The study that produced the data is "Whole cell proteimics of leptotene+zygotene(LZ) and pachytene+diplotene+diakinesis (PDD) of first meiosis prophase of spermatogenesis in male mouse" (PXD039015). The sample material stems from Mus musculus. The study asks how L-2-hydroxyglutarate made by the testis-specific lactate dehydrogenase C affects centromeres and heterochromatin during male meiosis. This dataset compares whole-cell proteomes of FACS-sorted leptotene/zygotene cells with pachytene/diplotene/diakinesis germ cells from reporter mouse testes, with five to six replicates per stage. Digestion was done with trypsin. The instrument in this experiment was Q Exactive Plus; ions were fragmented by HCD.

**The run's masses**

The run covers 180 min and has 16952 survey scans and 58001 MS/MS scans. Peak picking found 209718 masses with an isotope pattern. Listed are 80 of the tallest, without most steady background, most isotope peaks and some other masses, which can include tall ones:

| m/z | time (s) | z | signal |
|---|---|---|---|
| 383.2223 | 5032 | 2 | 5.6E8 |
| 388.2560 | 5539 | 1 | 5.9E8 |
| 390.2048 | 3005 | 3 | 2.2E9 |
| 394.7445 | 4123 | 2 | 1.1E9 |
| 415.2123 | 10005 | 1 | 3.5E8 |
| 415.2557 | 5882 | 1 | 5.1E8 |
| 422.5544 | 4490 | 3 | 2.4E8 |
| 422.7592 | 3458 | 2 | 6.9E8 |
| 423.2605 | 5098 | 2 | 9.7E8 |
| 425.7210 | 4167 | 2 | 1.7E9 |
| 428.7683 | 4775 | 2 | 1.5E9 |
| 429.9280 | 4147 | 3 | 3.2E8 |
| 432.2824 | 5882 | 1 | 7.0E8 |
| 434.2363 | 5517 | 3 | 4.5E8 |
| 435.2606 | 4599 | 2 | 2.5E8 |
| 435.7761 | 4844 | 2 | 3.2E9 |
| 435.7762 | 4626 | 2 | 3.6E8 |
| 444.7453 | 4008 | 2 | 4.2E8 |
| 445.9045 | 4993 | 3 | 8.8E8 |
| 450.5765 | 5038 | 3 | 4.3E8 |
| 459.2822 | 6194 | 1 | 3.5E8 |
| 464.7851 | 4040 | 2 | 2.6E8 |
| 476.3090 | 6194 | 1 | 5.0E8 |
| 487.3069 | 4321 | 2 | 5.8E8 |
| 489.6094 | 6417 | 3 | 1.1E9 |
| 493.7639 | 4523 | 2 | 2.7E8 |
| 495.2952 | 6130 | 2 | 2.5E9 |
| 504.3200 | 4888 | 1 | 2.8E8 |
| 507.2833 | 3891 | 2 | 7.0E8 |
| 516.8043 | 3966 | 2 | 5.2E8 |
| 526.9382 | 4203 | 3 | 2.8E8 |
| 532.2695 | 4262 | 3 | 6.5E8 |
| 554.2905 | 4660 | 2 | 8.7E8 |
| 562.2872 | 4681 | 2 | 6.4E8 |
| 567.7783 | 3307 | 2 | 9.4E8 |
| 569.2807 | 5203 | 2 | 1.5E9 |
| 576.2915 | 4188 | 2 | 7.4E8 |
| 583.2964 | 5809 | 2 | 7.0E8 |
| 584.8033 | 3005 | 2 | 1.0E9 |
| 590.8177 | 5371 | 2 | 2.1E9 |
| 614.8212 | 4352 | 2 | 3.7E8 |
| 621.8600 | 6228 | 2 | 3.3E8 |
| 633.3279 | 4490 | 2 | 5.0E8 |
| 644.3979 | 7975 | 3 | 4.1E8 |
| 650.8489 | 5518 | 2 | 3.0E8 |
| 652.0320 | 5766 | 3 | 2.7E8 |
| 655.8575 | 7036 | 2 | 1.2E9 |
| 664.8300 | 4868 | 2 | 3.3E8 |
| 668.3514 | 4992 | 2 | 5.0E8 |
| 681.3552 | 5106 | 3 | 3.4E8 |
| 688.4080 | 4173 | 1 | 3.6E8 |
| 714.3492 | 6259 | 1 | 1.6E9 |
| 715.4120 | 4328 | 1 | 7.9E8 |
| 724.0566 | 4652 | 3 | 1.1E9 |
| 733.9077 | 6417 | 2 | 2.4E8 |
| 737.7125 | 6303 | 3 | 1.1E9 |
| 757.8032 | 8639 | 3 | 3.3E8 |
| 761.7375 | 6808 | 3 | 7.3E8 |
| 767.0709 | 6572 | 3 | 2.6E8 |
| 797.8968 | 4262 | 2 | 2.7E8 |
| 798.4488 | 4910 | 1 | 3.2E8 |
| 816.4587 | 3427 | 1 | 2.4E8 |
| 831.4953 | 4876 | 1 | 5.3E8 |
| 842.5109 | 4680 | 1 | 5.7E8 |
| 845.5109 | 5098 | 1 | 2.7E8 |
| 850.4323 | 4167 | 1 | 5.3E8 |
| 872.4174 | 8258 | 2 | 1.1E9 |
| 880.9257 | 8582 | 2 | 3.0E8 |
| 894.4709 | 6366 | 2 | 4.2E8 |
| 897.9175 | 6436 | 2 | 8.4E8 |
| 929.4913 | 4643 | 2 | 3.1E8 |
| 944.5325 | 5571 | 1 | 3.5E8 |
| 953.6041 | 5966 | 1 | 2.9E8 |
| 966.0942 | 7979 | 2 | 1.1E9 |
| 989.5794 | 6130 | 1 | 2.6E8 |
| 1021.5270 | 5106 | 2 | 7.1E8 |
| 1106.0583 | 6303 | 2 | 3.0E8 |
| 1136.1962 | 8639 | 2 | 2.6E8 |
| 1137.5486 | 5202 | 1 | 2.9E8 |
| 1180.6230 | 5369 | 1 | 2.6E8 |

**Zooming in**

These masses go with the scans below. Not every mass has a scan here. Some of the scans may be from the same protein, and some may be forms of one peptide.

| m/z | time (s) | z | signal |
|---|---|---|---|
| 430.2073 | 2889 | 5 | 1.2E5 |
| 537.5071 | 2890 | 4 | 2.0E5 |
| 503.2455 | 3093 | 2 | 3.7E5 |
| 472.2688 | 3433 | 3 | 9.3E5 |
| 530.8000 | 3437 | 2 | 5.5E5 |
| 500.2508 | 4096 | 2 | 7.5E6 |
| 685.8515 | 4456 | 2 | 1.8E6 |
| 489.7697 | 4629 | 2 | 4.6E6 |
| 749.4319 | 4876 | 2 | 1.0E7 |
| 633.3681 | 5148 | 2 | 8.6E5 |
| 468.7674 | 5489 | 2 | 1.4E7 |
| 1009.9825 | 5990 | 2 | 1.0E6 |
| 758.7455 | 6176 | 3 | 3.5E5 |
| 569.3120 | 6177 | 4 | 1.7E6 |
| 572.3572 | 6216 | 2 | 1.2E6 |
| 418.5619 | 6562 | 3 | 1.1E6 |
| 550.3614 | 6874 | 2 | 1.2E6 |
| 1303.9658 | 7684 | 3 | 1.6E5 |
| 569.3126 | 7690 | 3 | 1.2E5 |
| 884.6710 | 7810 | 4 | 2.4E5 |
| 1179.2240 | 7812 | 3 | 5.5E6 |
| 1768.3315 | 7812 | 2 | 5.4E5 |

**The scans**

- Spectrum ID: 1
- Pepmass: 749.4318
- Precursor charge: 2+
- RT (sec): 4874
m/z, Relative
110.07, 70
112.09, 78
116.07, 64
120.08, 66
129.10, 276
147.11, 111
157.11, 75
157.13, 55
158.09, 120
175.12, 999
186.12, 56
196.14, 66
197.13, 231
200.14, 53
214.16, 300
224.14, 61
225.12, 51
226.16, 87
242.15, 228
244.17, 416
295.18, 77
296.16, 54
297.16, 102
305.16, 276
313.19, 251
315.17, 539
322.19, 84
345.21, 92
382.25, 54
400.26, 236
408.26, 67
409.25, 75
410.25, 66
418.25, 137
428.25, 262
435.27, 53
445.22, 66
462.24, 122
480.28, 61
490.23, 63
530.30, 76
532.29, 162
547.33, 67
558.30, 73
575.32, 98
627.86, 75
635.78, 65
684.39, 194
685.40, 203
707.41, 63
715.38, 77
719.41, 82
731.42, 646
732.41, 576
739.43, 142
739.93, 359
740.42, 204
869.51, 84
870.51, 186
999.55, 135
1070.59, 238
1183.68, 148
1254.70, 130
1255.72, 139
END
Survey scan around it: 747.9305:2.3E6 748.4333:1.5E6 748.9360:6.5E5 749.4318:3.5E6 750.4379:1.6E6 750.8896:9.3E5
First choice: NLVTATLNIQWPK, probability 45%
Explained peaks: y1+ +K 147.11; y2+ +P 244.17; y4+ +QW 558.30; y8+ 999.55; y9+ +A 1070.59; b4+ 428.25; b11+ 1254.70; y1-H2O+ 129.10; y2-H2O+ 226.16; b4-H2O+ 410.25; a2+ 200.14; a4+ 400.26; parent-H2O++ 740.42; b11+ 13C 1255.72

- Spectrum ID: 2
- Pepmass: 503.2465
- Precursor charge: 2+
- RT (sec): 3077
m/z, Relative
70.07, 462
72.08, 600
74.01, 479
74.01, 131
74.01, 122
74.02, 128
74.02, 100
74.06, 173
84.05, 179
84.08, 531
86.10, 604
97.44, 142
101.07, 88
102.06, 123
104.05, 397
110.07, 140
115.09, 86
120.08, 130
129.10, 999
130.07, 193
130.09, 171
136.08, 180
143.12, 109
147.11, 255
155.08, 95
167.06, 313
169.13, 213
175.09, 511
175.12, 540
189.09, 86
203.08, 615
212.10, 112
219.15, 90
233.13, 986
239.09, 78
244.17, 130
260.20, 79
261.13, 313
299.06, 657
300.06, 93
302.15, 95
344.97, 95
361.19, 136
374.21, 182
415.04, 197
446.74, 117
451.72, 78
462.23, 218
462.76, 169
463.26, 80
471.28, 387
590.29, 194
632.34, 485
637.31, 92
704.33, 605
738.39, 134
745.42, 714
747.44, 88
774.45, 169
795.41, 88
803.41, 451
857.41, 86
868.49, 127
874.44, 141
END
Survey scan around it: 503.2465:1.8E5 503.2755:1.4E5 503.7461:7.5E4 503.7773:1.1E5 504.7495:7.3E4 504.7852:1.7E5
First choice: MAVNQTGER, probability 99%
Explained peaks: y1+ +R 175.12; y3+ +GE 361.19; y4+ +T 462.23; y5+ +Q 590.29; y6+ +N 704.33; y7+ +V 803.41; y8+ +A 874.44; b2+ +MA 203.08; b3+ +V 302.15; y8-NH3+ 857.41; a2+ 175.09; V immonium 72.08; T immonium 74.06; E-H2O immonium 84.05; Q immonium 101.07; E immonium 102.06; M immonium 104.05

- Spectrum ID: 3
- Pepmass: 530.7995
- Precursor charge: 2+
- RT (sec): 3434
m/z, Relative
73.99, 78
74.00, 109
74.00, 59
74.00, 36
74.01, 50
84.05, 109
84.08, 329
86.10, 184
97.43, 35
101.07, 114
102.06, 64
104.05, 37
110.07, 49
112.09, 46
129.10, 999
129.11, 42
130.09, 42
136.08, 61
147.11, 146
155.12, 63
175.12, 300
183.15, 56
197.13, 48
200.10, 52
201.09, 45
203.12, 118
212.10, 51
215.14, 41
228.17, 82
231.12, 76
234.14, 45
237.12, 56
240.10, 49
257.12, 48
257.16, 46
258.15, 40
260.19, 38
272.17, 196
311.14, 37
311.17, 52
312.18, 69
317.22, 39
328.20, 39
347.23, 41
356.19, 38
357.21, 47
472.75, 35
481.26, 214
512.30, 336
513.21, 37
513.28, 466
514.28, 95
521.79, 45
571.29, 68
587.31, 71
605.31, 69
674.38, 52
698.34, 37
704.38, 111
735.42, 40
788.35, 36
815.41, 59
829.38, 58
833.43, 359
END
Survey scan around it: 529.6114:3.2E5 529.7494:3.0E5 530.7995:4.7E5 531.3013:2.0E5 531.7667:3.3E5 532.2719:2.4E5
First choice: VKEVEELSK, probability 99%
Explained peaks: y1+ +K 147.11; y2+ +S 234.14; y3+ +L 347.23; y5+ +EE 605.31; y6+ +V 704.38; y7+ +E 833.43; y8++ +K 481.26; b2+ +VK 228.17; b3+ +E 357.21; y1-H2O+ 129.10; y1-NH3+ 130.09; y7-H2O+ 815.41; y8-NH3++ 472.75; parent-H2O++ 521.79; E-H2O immonium 84.05; K-NH3 immonium 84.08; L/I immonium 86.10; E immonium 102.06

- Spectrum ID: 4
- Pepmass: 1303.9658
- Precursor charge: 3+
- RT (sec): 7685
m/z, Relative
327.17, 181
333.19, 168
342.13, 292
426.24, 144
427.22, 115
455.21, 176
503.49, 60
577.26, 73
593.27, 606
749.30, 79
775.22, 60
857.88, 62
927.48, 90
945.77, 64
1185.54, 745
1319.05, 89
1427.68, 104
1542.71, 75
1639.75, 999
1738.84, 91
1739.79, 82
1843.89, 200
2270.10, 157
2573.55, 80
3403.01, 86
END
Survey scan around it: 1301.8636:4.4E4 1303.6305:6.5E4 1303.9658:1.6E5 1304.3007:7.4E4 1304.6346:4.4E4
First choice: MIKLGLGIDEDEVTAEEPSAAVPDEIPPLEGDEDASR isolated at M+2, probability 90%
Explained peaks: y3+ +ASR 333.19; y5+ +ED 577.26; y7+ +GD 749.30; y11+ 1185.54; y11++ 593.27; y13+ +EI 1427.68; y14+ +D 1542.71; y15+ +P 1639.75; y16+ +V 1738.84; b17+ 1843.89; internal-PSAA 327.17; internal-PDE 342.13; internal-PSAAV 426.24; internal-PDEI 455.21

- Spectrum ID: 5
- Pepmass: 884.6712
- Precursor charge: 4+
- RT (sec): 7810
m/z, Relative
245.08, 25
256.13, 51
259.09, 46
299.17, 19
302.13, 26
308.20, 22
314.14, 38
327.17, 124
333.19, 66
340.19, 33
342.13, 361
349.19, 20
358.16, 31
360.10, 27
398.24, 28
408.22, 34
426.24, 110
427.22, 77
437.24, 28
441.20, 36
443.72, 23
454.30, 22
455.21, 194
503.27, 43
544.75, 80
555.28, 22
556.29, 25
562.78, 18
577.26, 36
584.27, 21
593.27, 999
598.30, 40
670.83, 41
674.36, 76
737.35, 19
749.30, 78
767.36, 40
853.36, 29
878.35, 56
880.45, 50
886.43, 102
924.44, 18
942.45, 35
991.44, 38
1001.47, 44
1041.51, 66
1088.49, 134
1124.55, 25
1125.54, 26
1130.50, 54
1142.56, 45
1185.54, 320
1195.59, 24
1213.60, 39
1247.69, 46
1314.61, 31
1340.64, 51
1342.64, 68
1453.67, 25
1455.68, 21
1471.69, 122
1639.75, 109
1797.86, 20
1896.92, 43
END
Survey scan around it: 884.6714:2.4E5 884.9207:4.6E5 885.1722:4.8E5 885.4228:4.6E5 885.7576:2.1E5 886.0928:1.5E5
First choice: LGLGIDEDEVTAEEPSAAVPDEIPPLEGDEDASR, probability 90%
Explained peaks: y3+ +ASR 333.19; y5+ +ED 577.26; y7+ +GD 749.30; y8+ +E 878.35; y9+ +L 991.44; y10+ +P 1088.49; y10++ 544.75; y11+ +P 1185.54; y11++ 593.27; y15+ 1639.75; b5+ 454.30; b9+ 942.45; b10+ +V 1041.51; b11+ +T 1142.56; b12+ +A 1213.60; b13+ +E 1342.64; b14+ +E 1471.69; b18+ 1797.86; b19+ +V 1896.92; y11-H2O++ 584.27; b9-H2O+ 924.44; b11-H2O+ 1124.55; b12-H2O+ 1195.59; b14-H2O+ 1453.67; internal-DE 245.08; internal-PSA 256.13; internal-EE 259.09; internal-TAE 302.13; internal-IPP 308.20; internal-EPS 314.14; internal-PSAA 327.17; internal-EIP 340.19; internal-PDE 342.13; internal-DED 360.10; internal-PSAAV 426.24; internal-EIPP 437.24; internal-VPDE 441.20; internal-PDEI 455.21; b11-H2O+ 13C 1125.54

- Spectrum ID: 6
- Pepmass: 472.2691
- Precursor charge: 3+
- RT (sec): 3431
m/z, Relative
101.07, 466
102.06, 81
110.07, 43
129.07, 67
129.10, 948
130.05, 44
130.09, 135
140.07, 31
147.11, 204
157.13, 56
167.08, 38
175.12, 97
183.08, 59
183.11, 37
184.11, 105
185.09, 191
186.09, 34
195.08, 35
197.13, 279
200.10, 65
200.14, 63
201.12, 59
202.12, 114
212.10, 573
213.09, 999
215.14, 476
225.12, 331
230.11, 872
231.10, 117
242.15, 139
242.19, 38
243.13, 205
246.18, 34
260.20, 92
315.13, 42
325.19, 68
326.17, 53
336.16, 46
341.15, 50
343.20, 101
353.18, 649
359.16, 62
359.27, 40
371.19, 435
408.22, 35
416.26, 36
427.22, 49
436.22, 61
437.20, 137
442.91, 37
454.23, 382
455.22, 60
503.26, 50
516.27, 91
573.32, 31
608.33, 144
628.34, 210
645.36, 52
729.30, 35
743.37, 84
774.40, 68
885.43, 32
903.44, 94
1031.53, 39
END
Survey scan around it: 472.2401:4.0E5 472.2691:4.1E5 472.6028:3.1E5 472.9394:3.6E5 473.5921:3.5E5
First choice: AKALKEEGNDLVK, probability 90%
Explained peaks: y1+ +K 147.11; y2+ +V 246.18; y3+ +L 359.27; y6+ +GND 645.36; y7+ +E 774.40; y8+ +E 903.44; y9+ +K 1031.53; y9++ 516.27; y11++ +AL 608.33; b2+ +AK 200.14; y1-H2O+ 129.10; y1-NH3+ 130.09; y8-H2O+ 885.43; b2-NH3+ 183.11; E immonium 102.06

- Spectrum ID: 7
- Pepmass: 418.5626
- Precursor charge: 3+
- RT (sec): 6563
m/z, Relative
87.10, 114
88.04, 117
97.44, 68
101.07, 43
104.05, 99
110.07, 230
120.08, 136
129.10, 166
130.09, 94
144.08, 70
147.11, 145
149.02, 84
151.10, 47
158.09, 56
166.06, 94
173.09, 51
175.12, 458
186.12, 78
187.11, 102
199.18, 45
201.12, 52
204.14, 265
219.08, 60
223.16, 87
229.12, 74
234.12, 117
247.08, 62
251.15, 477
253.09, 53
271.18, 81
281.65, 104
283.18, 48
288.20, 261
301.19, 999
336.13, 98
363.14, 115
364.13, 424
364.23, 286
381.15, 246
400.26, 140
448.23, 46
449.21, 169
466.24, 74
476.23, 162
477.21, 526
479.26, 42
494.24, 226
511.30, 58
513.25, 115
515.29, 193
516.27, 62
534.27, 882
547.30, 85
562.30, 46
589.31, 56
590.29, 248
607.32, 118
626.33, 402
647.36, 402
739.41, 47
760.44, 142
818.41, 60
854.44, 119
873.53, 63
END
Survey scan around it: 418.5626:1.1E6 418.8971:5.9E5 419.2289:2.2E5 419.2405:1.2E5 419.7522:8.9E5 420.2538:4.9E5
First choice: QDHLLLDMLR, probability 99%
Explained peaks: y1+ +R 175.12; y2+ +L 288.20; y4+ +DM 534.27; y5+ +L 647.36; y6+ +L 760.44; y7+ +L 873.53; b3+ +QDH 381.15; b4+ +L 494.24; b5+ +L 607.32; y1-NH3+ 158.09; y2-NH3+ 271.18; b3-H2O+ 363.14; b3-NH3+ 364.13; b4-H2O+ 476.23; b4-NH3+ 477.21; b5-H2O+ 589.31; b5-NH3+ 590.29; b7-NH3+ 818.41; a1+ 101.07; a4+ 466.24; internal-LD-CO 201.12; internal-DM-CO 219.08; internal-LD 229.12; internal-DM 247.08; internal-DH 253.09; internal-DHLL 479.26; D immonium 88.04; M immonium 104.05; H immonium 110.07
Likely also present: IHLFDIDVPGK, 3+, precursor 418.57. Ions: y1+ 147.11; y2+ 204.14; b2+ 251.15; y3+ 301.19; b3+ 364.23; y4+ 400.26; b4+ 511.30; y5+ 515.29; b5+ 626.33; b6+ 739.41; b7+ 854.44

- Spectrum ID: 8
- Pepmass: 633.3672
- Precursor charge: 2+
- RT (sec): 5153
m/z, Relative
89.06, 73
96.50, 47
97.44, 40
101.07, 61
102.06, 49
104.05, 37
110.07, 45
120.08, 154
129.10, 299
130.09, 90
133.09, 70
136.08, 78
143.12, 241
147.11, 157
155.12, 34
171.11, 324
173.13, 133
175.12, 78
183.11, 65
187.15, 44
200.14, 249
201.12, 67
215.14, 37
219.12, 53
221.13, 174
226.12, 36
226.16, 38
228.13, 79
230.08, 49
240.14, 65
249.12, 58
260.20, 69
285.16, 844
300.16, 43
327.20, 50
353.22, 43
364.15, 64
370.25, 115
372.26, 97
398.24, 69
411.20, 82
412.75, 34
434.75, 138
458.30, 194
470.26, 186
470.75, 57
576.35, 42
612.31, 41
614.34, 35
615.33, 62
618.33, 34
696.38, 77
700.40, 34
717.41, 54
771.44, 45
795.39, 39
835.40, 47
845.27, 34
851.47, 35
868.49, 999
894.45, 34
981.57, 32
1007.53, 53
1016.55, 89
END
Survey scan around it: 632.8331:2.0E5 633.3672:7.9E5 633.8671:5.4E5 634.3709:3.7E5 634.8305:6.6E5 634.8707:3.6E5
First choice: GINIPANQPITK, probability 98%
Explained peaks: y1+ +K 147.11; y4+ +PIT 458.30; y6+ +NQ 700.40; y7+ +A 771.44; y8+ +P 868.49; y8++ 434.75; y9+ +I 981.57; b2+ +GI 171.11; b3+ +N 285.16; b4+ +I 398.24; y1-H2O+ 129.10; y1-NH3+ 130.09; y8-NH3+ 851.47; a2+ 143.12; a4+ 370.25; internal-IT-CO 187.15; internal-IN-CO 200.14; internal-IT 215.14; internal-QP 226.12; internal-IN 228.13; internal-PANQ 411.20; Q immonium 101.07

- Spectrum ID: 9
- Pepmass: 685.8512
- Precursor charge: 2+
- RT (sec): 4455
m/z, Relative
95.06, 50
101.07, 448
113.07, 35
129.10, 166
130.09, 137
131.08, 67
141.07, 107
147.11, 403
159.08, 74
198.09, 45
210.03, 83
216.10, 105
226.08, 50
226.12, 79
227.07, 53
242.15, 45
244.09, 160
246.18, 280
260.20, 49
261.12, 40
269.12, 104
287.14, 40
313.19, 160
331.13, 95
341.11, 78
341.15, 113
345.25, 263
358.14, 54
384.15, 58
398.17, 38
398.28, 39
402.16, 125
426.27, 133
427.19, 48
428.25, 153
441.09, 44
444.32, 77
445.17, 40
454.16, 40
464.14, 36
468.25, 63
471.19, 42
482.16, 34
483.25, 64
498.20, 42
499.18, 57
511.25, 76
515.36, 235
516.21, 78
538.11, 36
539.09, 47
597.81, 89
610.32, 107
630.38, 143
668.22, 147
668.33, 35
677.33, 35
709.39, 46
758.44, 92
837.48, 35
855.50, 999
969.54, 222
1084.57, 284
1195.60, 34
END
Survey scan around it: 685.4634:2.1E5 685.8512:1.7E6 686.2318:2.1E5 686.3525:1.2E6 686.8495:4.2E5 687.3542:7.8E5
First choice: ASQDNPQDGIVVK, probability 99%
Explained peaks: y1+ +K 147.11; y2+ +V 246.18; y3+ +V 345.25; y5+ +GI 515.36; y6+ +D 630.38; y7+ +Q 758.44; y8+ +P 855.50; y8++ 428.25; y9+ +N 969.54; y10+ +D 1084.57; b2+ +AS 159.08; b3+ +Q 287.14; b4+ +D 402.16; b5+ +N 516.21; y1-H2O+ 129.10; y1-NH3+ 130.09; y8-H2O+ 837.48; y11-NH3+ 1195.60; y11-H2O++ 597.81; b2-H2O+ 141.07; b3-H2O+ 269.12; b4-H2O+ 384.15; b5-H2O+ 498.20; b5-NH3+ 499.18; a2+ 131.08; parent-NH3++ 677.33; internal-SQ-H2O 198.09; internal-SQ 216.10; internal-PQ 226.12; internal-QD 244.09; internal-SQD 331.13; internal-PQD 341.15; internal-QDN 358.14; internal-PQDG 398.17; internal-SQDN 445.17; internal-PQDGI 511.25; internal-PQDGIV 610.32; Q immonium 101.07

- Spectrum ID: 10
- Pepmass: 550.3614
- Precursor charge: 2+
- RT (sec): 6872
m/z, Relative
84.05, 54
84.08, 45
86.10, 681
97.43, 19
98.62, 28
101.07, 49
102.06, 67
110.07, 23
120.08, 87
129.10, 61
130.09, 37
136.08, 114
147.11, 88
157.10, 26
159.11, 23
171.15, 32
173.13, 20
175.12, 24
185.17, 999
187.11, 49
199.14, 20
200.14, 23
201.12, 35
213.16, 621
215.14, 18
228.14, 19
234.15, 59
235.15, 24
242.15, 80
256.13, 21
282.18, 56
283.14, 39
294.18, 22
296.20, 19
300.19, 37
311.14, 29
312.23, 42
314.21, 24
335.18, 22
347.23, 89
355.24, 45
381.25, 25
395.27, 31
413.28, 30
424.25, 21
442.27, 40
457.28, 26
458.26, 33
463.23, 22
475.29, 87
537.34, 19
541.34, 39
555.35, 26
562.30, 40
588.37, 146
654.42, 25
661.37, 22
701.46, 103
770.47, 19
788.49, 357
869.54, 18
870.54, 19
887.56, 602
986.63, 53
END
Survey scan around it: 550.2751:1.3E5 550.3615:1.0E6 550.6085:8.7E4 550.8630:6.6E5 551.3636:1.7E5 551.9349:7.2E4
First choice: LVVSLLQLSK, probability 99%
Explained peaks: y1+ +K 147.11; y2+ +S 234.15; y3+ +L 347.23; y4+ +Q 475.29; y5+ +L 588.37; y6+ +L 701.46; y7+ +S 788.49; y8+ +V 887.56; y9+ +V 986.63; b2+ +LV 213.16; b3+ +V 312.23; y1-H2O+ 129.10; y1-NH3+ 130.09; y4-H2O+ 457.28; y4-NH3+ 458.26; y7-H2O+ 770.47; y8-H2O+ 869.54; y8-NH3+ 870.54; b4-H2O+ 381.25; a2+ 185.17; internal-VS-CO 159.11; internal-VV-CO 171.15; internal-SL-CO 173.13; internal-VS 187.11; internal-VV 199.14; internal-SL 201.12; internal-LQ 242.15; internal-VSL-H2O 282.18; internal-SLL-H2O 296.20; internal-VSL 300.19; internal-SLL 314.21; internal-LLQ 355.24; internal-VSLL 413.28; internal-SLLQ 442.27; Q-NH3 immonium 84.05; K-NH3 immonium 84.08; L/I immonium 86.10; Q immonium 101.07

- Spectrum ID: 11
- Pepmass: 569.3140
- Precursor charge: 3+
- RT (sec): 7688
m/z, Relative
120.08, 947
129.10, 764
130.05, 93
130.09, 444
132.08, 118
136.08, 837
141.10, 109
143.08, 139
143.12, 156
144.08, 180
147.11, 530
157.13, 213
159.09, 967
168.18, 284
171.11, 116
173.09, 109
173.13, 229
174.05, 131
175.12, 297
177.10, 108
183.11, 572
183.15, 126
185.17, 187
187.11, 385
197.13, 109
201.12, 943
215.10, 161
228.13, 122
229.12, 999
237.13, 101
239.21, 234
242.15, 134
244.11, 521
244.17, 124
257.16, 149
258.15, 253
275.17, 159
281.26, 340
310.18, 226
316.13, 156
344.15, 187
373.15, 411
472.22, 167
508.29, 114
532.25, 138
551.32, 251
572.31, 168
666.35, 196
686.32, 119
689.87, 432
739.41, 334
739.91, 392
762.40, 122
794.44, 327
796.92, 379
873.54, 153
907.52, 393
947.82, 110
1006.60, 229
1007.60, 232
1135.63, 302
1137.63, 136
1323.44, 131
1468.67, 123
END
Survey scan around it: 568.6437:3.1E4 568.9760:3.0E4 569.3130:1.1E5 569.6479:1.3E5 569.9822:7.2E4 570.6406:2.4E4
First choice: IDVGWEVIKDYLQK, probability 99%
Explained peaks: y1+ +K 147.11; y2+ +Q 275.17; y4+ +YL 551.32; y5+ +D 666.35; y6+ +K 794.44; y7+ +I 907.52; y8+ +V 1006.60; y9+ +E 1135.63; y11++ +GW 689.87; y12++ +V 739.41; y13++ +D 796.92; b2+ +ID 229.12; y1-H2O+ 129.10; y1-NH3+ 130.09; y2-H2O+ 257.16; y2-NH3+ 258.15; b3-H2O+ 310.18; a2+ 201.12; internal-DV-CO 187.11; internal-DV 215.10; internal-LQ 242.15; internal-GW 244.11; internal-WE 316.13; internal-GWE 373.15; internal-VGWE 472.22; Y immonium 136.08; W immonium 159.09; y12++ 13C 739.91; y8+ 13C 1007.60

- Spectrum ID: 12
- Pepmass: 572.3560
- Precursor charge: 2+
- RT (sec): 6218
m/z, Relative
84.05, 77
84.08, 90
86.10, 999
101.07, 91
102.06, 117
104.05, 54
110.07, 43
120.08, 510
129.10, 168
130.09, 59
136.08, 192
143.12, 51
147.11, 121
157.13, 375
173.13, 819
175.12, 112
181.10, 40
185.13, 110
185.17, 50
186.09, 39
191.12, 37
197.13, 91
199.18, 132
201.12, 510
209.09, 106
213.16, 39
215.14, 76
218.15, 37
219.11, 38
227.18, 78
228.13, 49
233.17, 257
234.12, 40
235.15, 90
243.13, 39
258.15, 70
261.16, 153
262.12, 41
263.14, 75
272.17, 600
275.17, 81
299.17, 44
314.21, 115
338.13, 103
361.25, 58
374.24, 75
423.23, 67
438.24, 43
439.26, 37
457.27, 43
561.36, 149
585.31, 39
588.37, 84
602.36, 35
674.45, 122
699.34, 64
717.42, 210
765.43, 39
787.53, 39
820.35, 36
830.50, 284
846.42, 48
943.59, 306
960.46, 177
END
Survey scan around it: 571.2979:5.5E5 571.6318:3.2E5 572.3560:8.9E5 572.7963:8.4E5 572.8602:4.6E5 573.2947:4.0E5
First choice: TVILETLVQK, probability 99%
Explained peaks: y1+ +K 147.11; y2+ +Q 275.17; y3+ +V 374.24; y5+ +TL 588.37; y6+ +E 717.42; y7+ +L 830.50; y8+ +I 943.59; b2+ +TV 201.12; b3+ +I 314.21; y1-H2O+ 129.10; y1-NH3+ 130.09; y2-NH3+ 258.15; a2+ 173.13; internal-VI-CO 185.17; internal-TL-H2O 197.13; internal-IL-CO 199.18; internal-VI 213.16; internal-TL 215.14; internal-IL 227.18; internal-VQ 228.13; internal-LE 243.13; internal-ILET 457.27; E-H2O immonium 84.05; K-NH3 immonium 84.08; L/I immonium 86.10; Q immonium 101.07; E immonium 102.06

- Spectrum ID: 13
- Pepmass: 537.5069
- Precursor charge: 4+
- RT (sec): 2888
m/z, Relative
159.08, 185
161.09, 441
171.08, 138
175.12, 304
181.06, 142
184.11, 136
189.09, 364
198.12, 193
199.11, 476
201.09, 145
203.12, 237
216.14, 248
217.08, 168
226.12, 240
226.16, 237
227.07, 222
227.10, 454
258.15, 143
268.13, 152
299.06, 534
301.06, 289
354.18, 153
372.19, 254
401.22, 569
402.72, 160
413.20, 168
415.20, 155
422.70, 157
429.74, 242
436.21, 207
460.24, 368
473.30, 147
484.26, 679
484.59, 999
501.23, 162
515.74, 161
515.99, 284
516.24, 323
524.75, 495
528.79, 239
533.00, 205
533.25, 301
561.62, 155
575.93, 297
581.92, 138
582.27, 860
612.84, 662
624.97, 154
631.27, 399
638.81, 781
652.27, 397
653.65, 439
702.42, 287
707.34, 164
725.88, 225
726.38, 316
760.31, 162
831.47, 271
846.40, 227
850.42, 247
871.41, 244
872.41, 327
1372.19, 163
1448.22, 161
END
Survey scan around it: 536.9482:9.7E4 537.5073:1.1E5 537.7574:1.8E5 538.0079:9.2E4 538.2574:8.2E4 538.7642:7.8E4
First choice: STSKENSHLDEDRTEAATR, probability 99%
Explained peaks: y1+ +R 175.12; y7++ 402.72; y8++ +D 460.24; y9++ +E 524.75; y10++ +D 582.27; y11++ +L 638.81; y12++ +H 707.34; y15++ +ENS 872.41; y15+++ 581.92; y17+++ +SK 653.65; b2+ +ST 189.09; b5+ +SKE 533.25; b8++ +NSH 436.21; y4-NH3+ 401.22; y9-H2O++ 515.74; y9-NH3++ 516.24; b2-H2O+ 171.08; a2+ 161.09; parent-H2O++++ 533.00; internal-KEN-H2O 354.18; internal-KEN 372.19

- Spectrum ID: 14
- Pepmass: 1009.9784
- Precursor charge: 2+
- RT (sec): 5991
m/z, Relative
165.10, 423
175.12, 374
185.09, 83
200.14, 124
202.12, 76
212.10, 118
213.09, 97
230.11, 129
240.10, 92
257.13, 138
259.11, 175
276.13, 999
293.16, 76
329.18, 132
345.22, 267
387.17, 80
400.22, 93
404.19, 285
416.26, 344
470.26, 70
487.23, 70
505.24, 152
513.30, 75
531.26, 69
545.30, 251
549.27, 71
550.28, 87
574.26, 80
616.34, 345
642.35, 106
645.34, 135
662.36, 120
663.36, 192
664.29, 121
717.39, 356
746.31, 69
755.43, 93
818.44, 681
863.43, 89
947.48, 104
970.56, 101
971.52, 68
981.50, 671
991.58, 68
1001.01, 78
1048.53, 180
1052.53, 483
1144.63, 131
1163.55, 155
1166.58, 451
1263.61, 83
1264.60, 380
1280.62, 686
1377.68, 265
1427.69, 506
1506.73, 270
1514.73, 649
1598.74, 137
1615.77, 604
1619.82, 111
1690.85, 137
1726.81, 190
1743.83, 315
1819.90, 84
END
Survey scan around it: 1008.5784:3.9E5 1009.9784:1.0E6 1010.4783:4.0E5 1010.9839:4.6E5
First choice: FQQTSFNNAYTTAEAGIR, probability 90%
Explained peaks: y1+ +R 175.12; y3+ +GI 345.22; y4+ +A 416.26; y5+ +E 545.30; y6+ +A 616.34; y7+ +T 717.39; y8+ +T 818.44; y9+ +Y 981.50; y10+ +A 1052.53; y11+ +N 1166.58; y12+ +N 1280.62; y13+ +F 1427.69; y14+ +S 1514.73; y15+ +T 1615.77; y16+ +Q 1743.83; b2+ +FQ 276.13; b3+ +Q 404.19; b4+ +T 505.24; y12-NH3+ 1263.61; y15-NH3+ 1598.74; y16-NH3+ 1726.81; y16-H2O++ 863.43; b2-NH3+ 259.11; b3-NH3+ 387.17; b4-H2O+ 487.23; b5-H2O+ 574.26; internal-QT-CO 202.12; internal-QT-H2O 212.10; internal-QT 230.11; internal-QQ 257.13

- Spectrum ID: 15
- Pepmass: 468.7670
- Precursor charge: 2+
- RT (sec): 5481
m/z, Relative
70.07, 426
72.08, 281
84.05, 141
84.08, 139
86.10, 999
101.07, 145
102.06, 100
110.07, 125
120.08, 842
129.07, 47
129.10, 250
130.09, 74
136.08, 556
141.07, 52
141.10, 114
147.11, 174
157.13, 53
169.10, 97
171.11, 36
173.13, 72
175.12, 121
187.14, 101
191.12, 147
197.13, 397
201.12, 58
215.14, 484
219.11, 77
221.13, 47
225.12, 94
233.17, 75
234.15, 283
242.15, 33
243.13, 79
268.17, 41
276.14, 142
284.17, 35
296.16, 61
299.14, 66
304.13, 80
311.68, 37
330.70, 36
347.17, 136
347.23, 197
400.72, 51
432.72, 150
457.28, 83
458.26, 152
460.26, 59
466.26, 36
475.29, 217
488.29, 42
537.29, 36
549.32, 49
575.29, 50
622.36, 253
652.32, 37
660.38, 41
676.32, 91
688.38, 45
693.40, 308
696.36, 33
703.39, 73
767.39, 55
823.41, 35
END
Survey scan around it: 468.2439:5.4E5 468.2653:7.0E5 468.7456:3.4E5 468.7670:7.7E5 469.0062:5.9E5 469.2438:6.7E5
First choice: ELAFQISK isolated at M+1, probability 90%
Explained peaks: y1+ +K 147.11; y2+ +S 234.15; y3+ +I 347.23; y4+ +Q 475.29; y5+ +F 622.36; y5++ 311.68; y6+ +A 693.40; b2+ +EL 243.13; y1-H2O+ 129.10; y1-NH3+ 130.09; y4-H2O+ 457.28; y4-NH3+ 458.26; b2-H2O+ 225.12; b3-H2O+ 296.16; a1+ 102.06; a2+ 215.14; internal-IS-CO 173.13; internal-AF-CO 191.12; internal-IS 201.12; internal-AF 219.11; internal-QI 242.15; internal-FQ 276.14; internal-AFQ 347.17; internal-LAFQ 460.26; E-H2O immonium 84.05; K-NH3 immonium 84.08; L/I immonium 86.10; Q immonium 101.07; F immonium 120.08

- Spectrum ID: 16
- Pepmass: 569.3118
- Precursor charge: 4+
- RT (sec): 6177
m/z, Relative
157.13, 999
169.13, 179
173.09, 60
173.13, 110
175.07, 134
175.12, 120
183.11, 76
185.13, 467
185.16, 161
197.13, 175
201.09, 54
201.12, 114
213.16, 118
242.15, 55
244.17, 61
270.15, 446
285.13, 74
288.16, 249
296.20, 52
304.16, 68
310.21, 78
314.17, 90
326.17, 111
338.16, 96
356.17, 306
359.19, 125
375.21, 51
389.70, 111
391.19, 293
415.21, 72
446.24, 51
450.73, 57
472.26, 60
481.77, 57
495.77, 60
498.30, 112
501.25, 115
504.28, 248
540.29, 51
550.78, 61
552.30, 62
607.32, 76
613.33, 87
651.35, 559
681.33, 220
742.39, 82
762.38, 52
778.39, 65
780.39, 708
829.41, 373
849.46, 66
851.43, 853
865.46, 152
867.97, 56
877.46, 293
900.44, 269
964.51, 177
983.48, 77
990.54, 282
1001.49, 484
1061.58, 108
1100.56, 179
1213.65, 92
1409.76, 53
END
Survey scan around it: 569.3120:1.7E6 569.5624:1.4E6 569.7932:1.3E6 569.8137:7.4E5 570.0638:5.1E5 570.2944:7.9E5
First choice: ALAFHPVEPVLVTASEDHTLK, probability 99%
Explained peaks: y4+ 498.30; y5+ +D 613.33; y7+ +SE 829.41; y7++ 415.21; y8+ +A 900.44; y8++ 450.73; y9+ +T 1001.49; y9++ 501.25; y10+ +V 1100.56; y10++ 550.78; y11+ +L 1213.65; y11++ 607.32; y13+ +PV 1409.76; y16++ +PVE 867.97; b2+ +AL 185.13; b5+ +AFH 540.29; b8+ +PVE 865.46; b10+ +PV 1061.58; y9-H2O+ 983.48; a2+ 157.13; internal-PVL 310.21; internal-PVE 326.17; internal-AFH 356.17; internal-VTAS 359.19

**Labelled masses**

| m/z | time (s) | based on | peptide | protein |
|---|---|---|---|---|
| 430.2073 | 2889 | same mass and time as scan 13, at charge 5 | STSKENSHLDEDRTEAATR | Atm |
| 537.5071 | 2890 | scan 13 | STSKENSHLDEDRTEAATR | Atm |
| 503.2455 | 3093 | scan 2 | MAVNQTGER | Atm |
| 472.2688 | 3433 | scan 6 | AKALKEEGNDLVK | Tomm34 |
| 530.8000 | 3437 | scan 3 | VKEVEELSK | Atm |
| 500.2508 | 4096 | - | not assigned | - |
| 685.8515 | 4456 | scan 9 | ASQDNPQDGIVVK | Atm |
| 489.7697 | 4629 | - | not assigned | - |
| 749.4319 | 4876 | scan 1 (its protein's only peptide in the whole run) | NLVTATLNIQWPK (only a guess) | Itga6, if the peptide is right (rests on one peptide) |
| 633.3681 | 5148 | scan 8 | GINIPANQPITK | Atm |
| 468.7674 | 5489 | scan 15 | ELAFQISK isolated at M+1 | - |
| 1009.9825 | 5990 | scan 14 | FQQTSFNNAYTTAEAGIR | Atm |
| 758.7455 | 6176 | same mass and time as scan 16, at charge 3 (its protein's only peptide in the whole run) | ALAFHPVEPVLVTASEDHTLK | Strn3 (rests on one peptide) |
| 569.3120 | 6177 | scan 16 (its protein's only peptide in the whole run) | ALAFHPVEPVLVTASEDHTLK | Strn3 (rests on one peptide) |
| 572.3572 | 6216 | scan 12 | TVILETLVQK | Atm |
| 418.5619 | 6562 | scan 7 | QDHLLLDMLR | Atm |
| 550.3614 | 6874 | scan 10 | LVVSLLQLSK | Atm |
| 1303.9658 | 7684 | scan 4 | MIKLGLGIDEDEVTAEEPSAAVPDEIPPLEGDEDASR isolated at M+2 | Hsp90ab1 |
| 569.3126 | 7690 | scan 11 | IDVGWEVIKDYLQK | Atm |
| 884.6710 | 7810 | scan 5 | LGLGIDEDEVTAEEPSAAVPDEIPPLEGDEDASR | Hsp90ab1 |
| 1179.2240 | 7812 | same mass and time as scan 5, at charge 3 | LGLGIDEDEVTAEEPSAAVPDEIPPLEGDEDASR | Hsp90ab1 |
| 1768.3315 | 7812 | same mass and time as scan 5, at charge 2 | LGLGIDEDEVTAEEPSAAVPDEIPPLEGDEDASR | Hsp90ab1 |

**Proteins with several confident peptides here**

- Scans 2, 3, 7, 8, 9, 10, 11, 12, 13 and 14: 10 peptides of Serine-protein kinase ATM (Atm, Q62388). These scans cover residues 388-401, 895-904, 1118-1135, 1640-1671, 2161-2169, 2237-2246, 2596-2614 and 2654-2665 of its 3066 residues.
- Scans 4 and 5: 2 peptides of Heat shock protein HSP 90-beta (Hsp90ab1, P11499). These scans cover residues 683-719 of its 724 residues.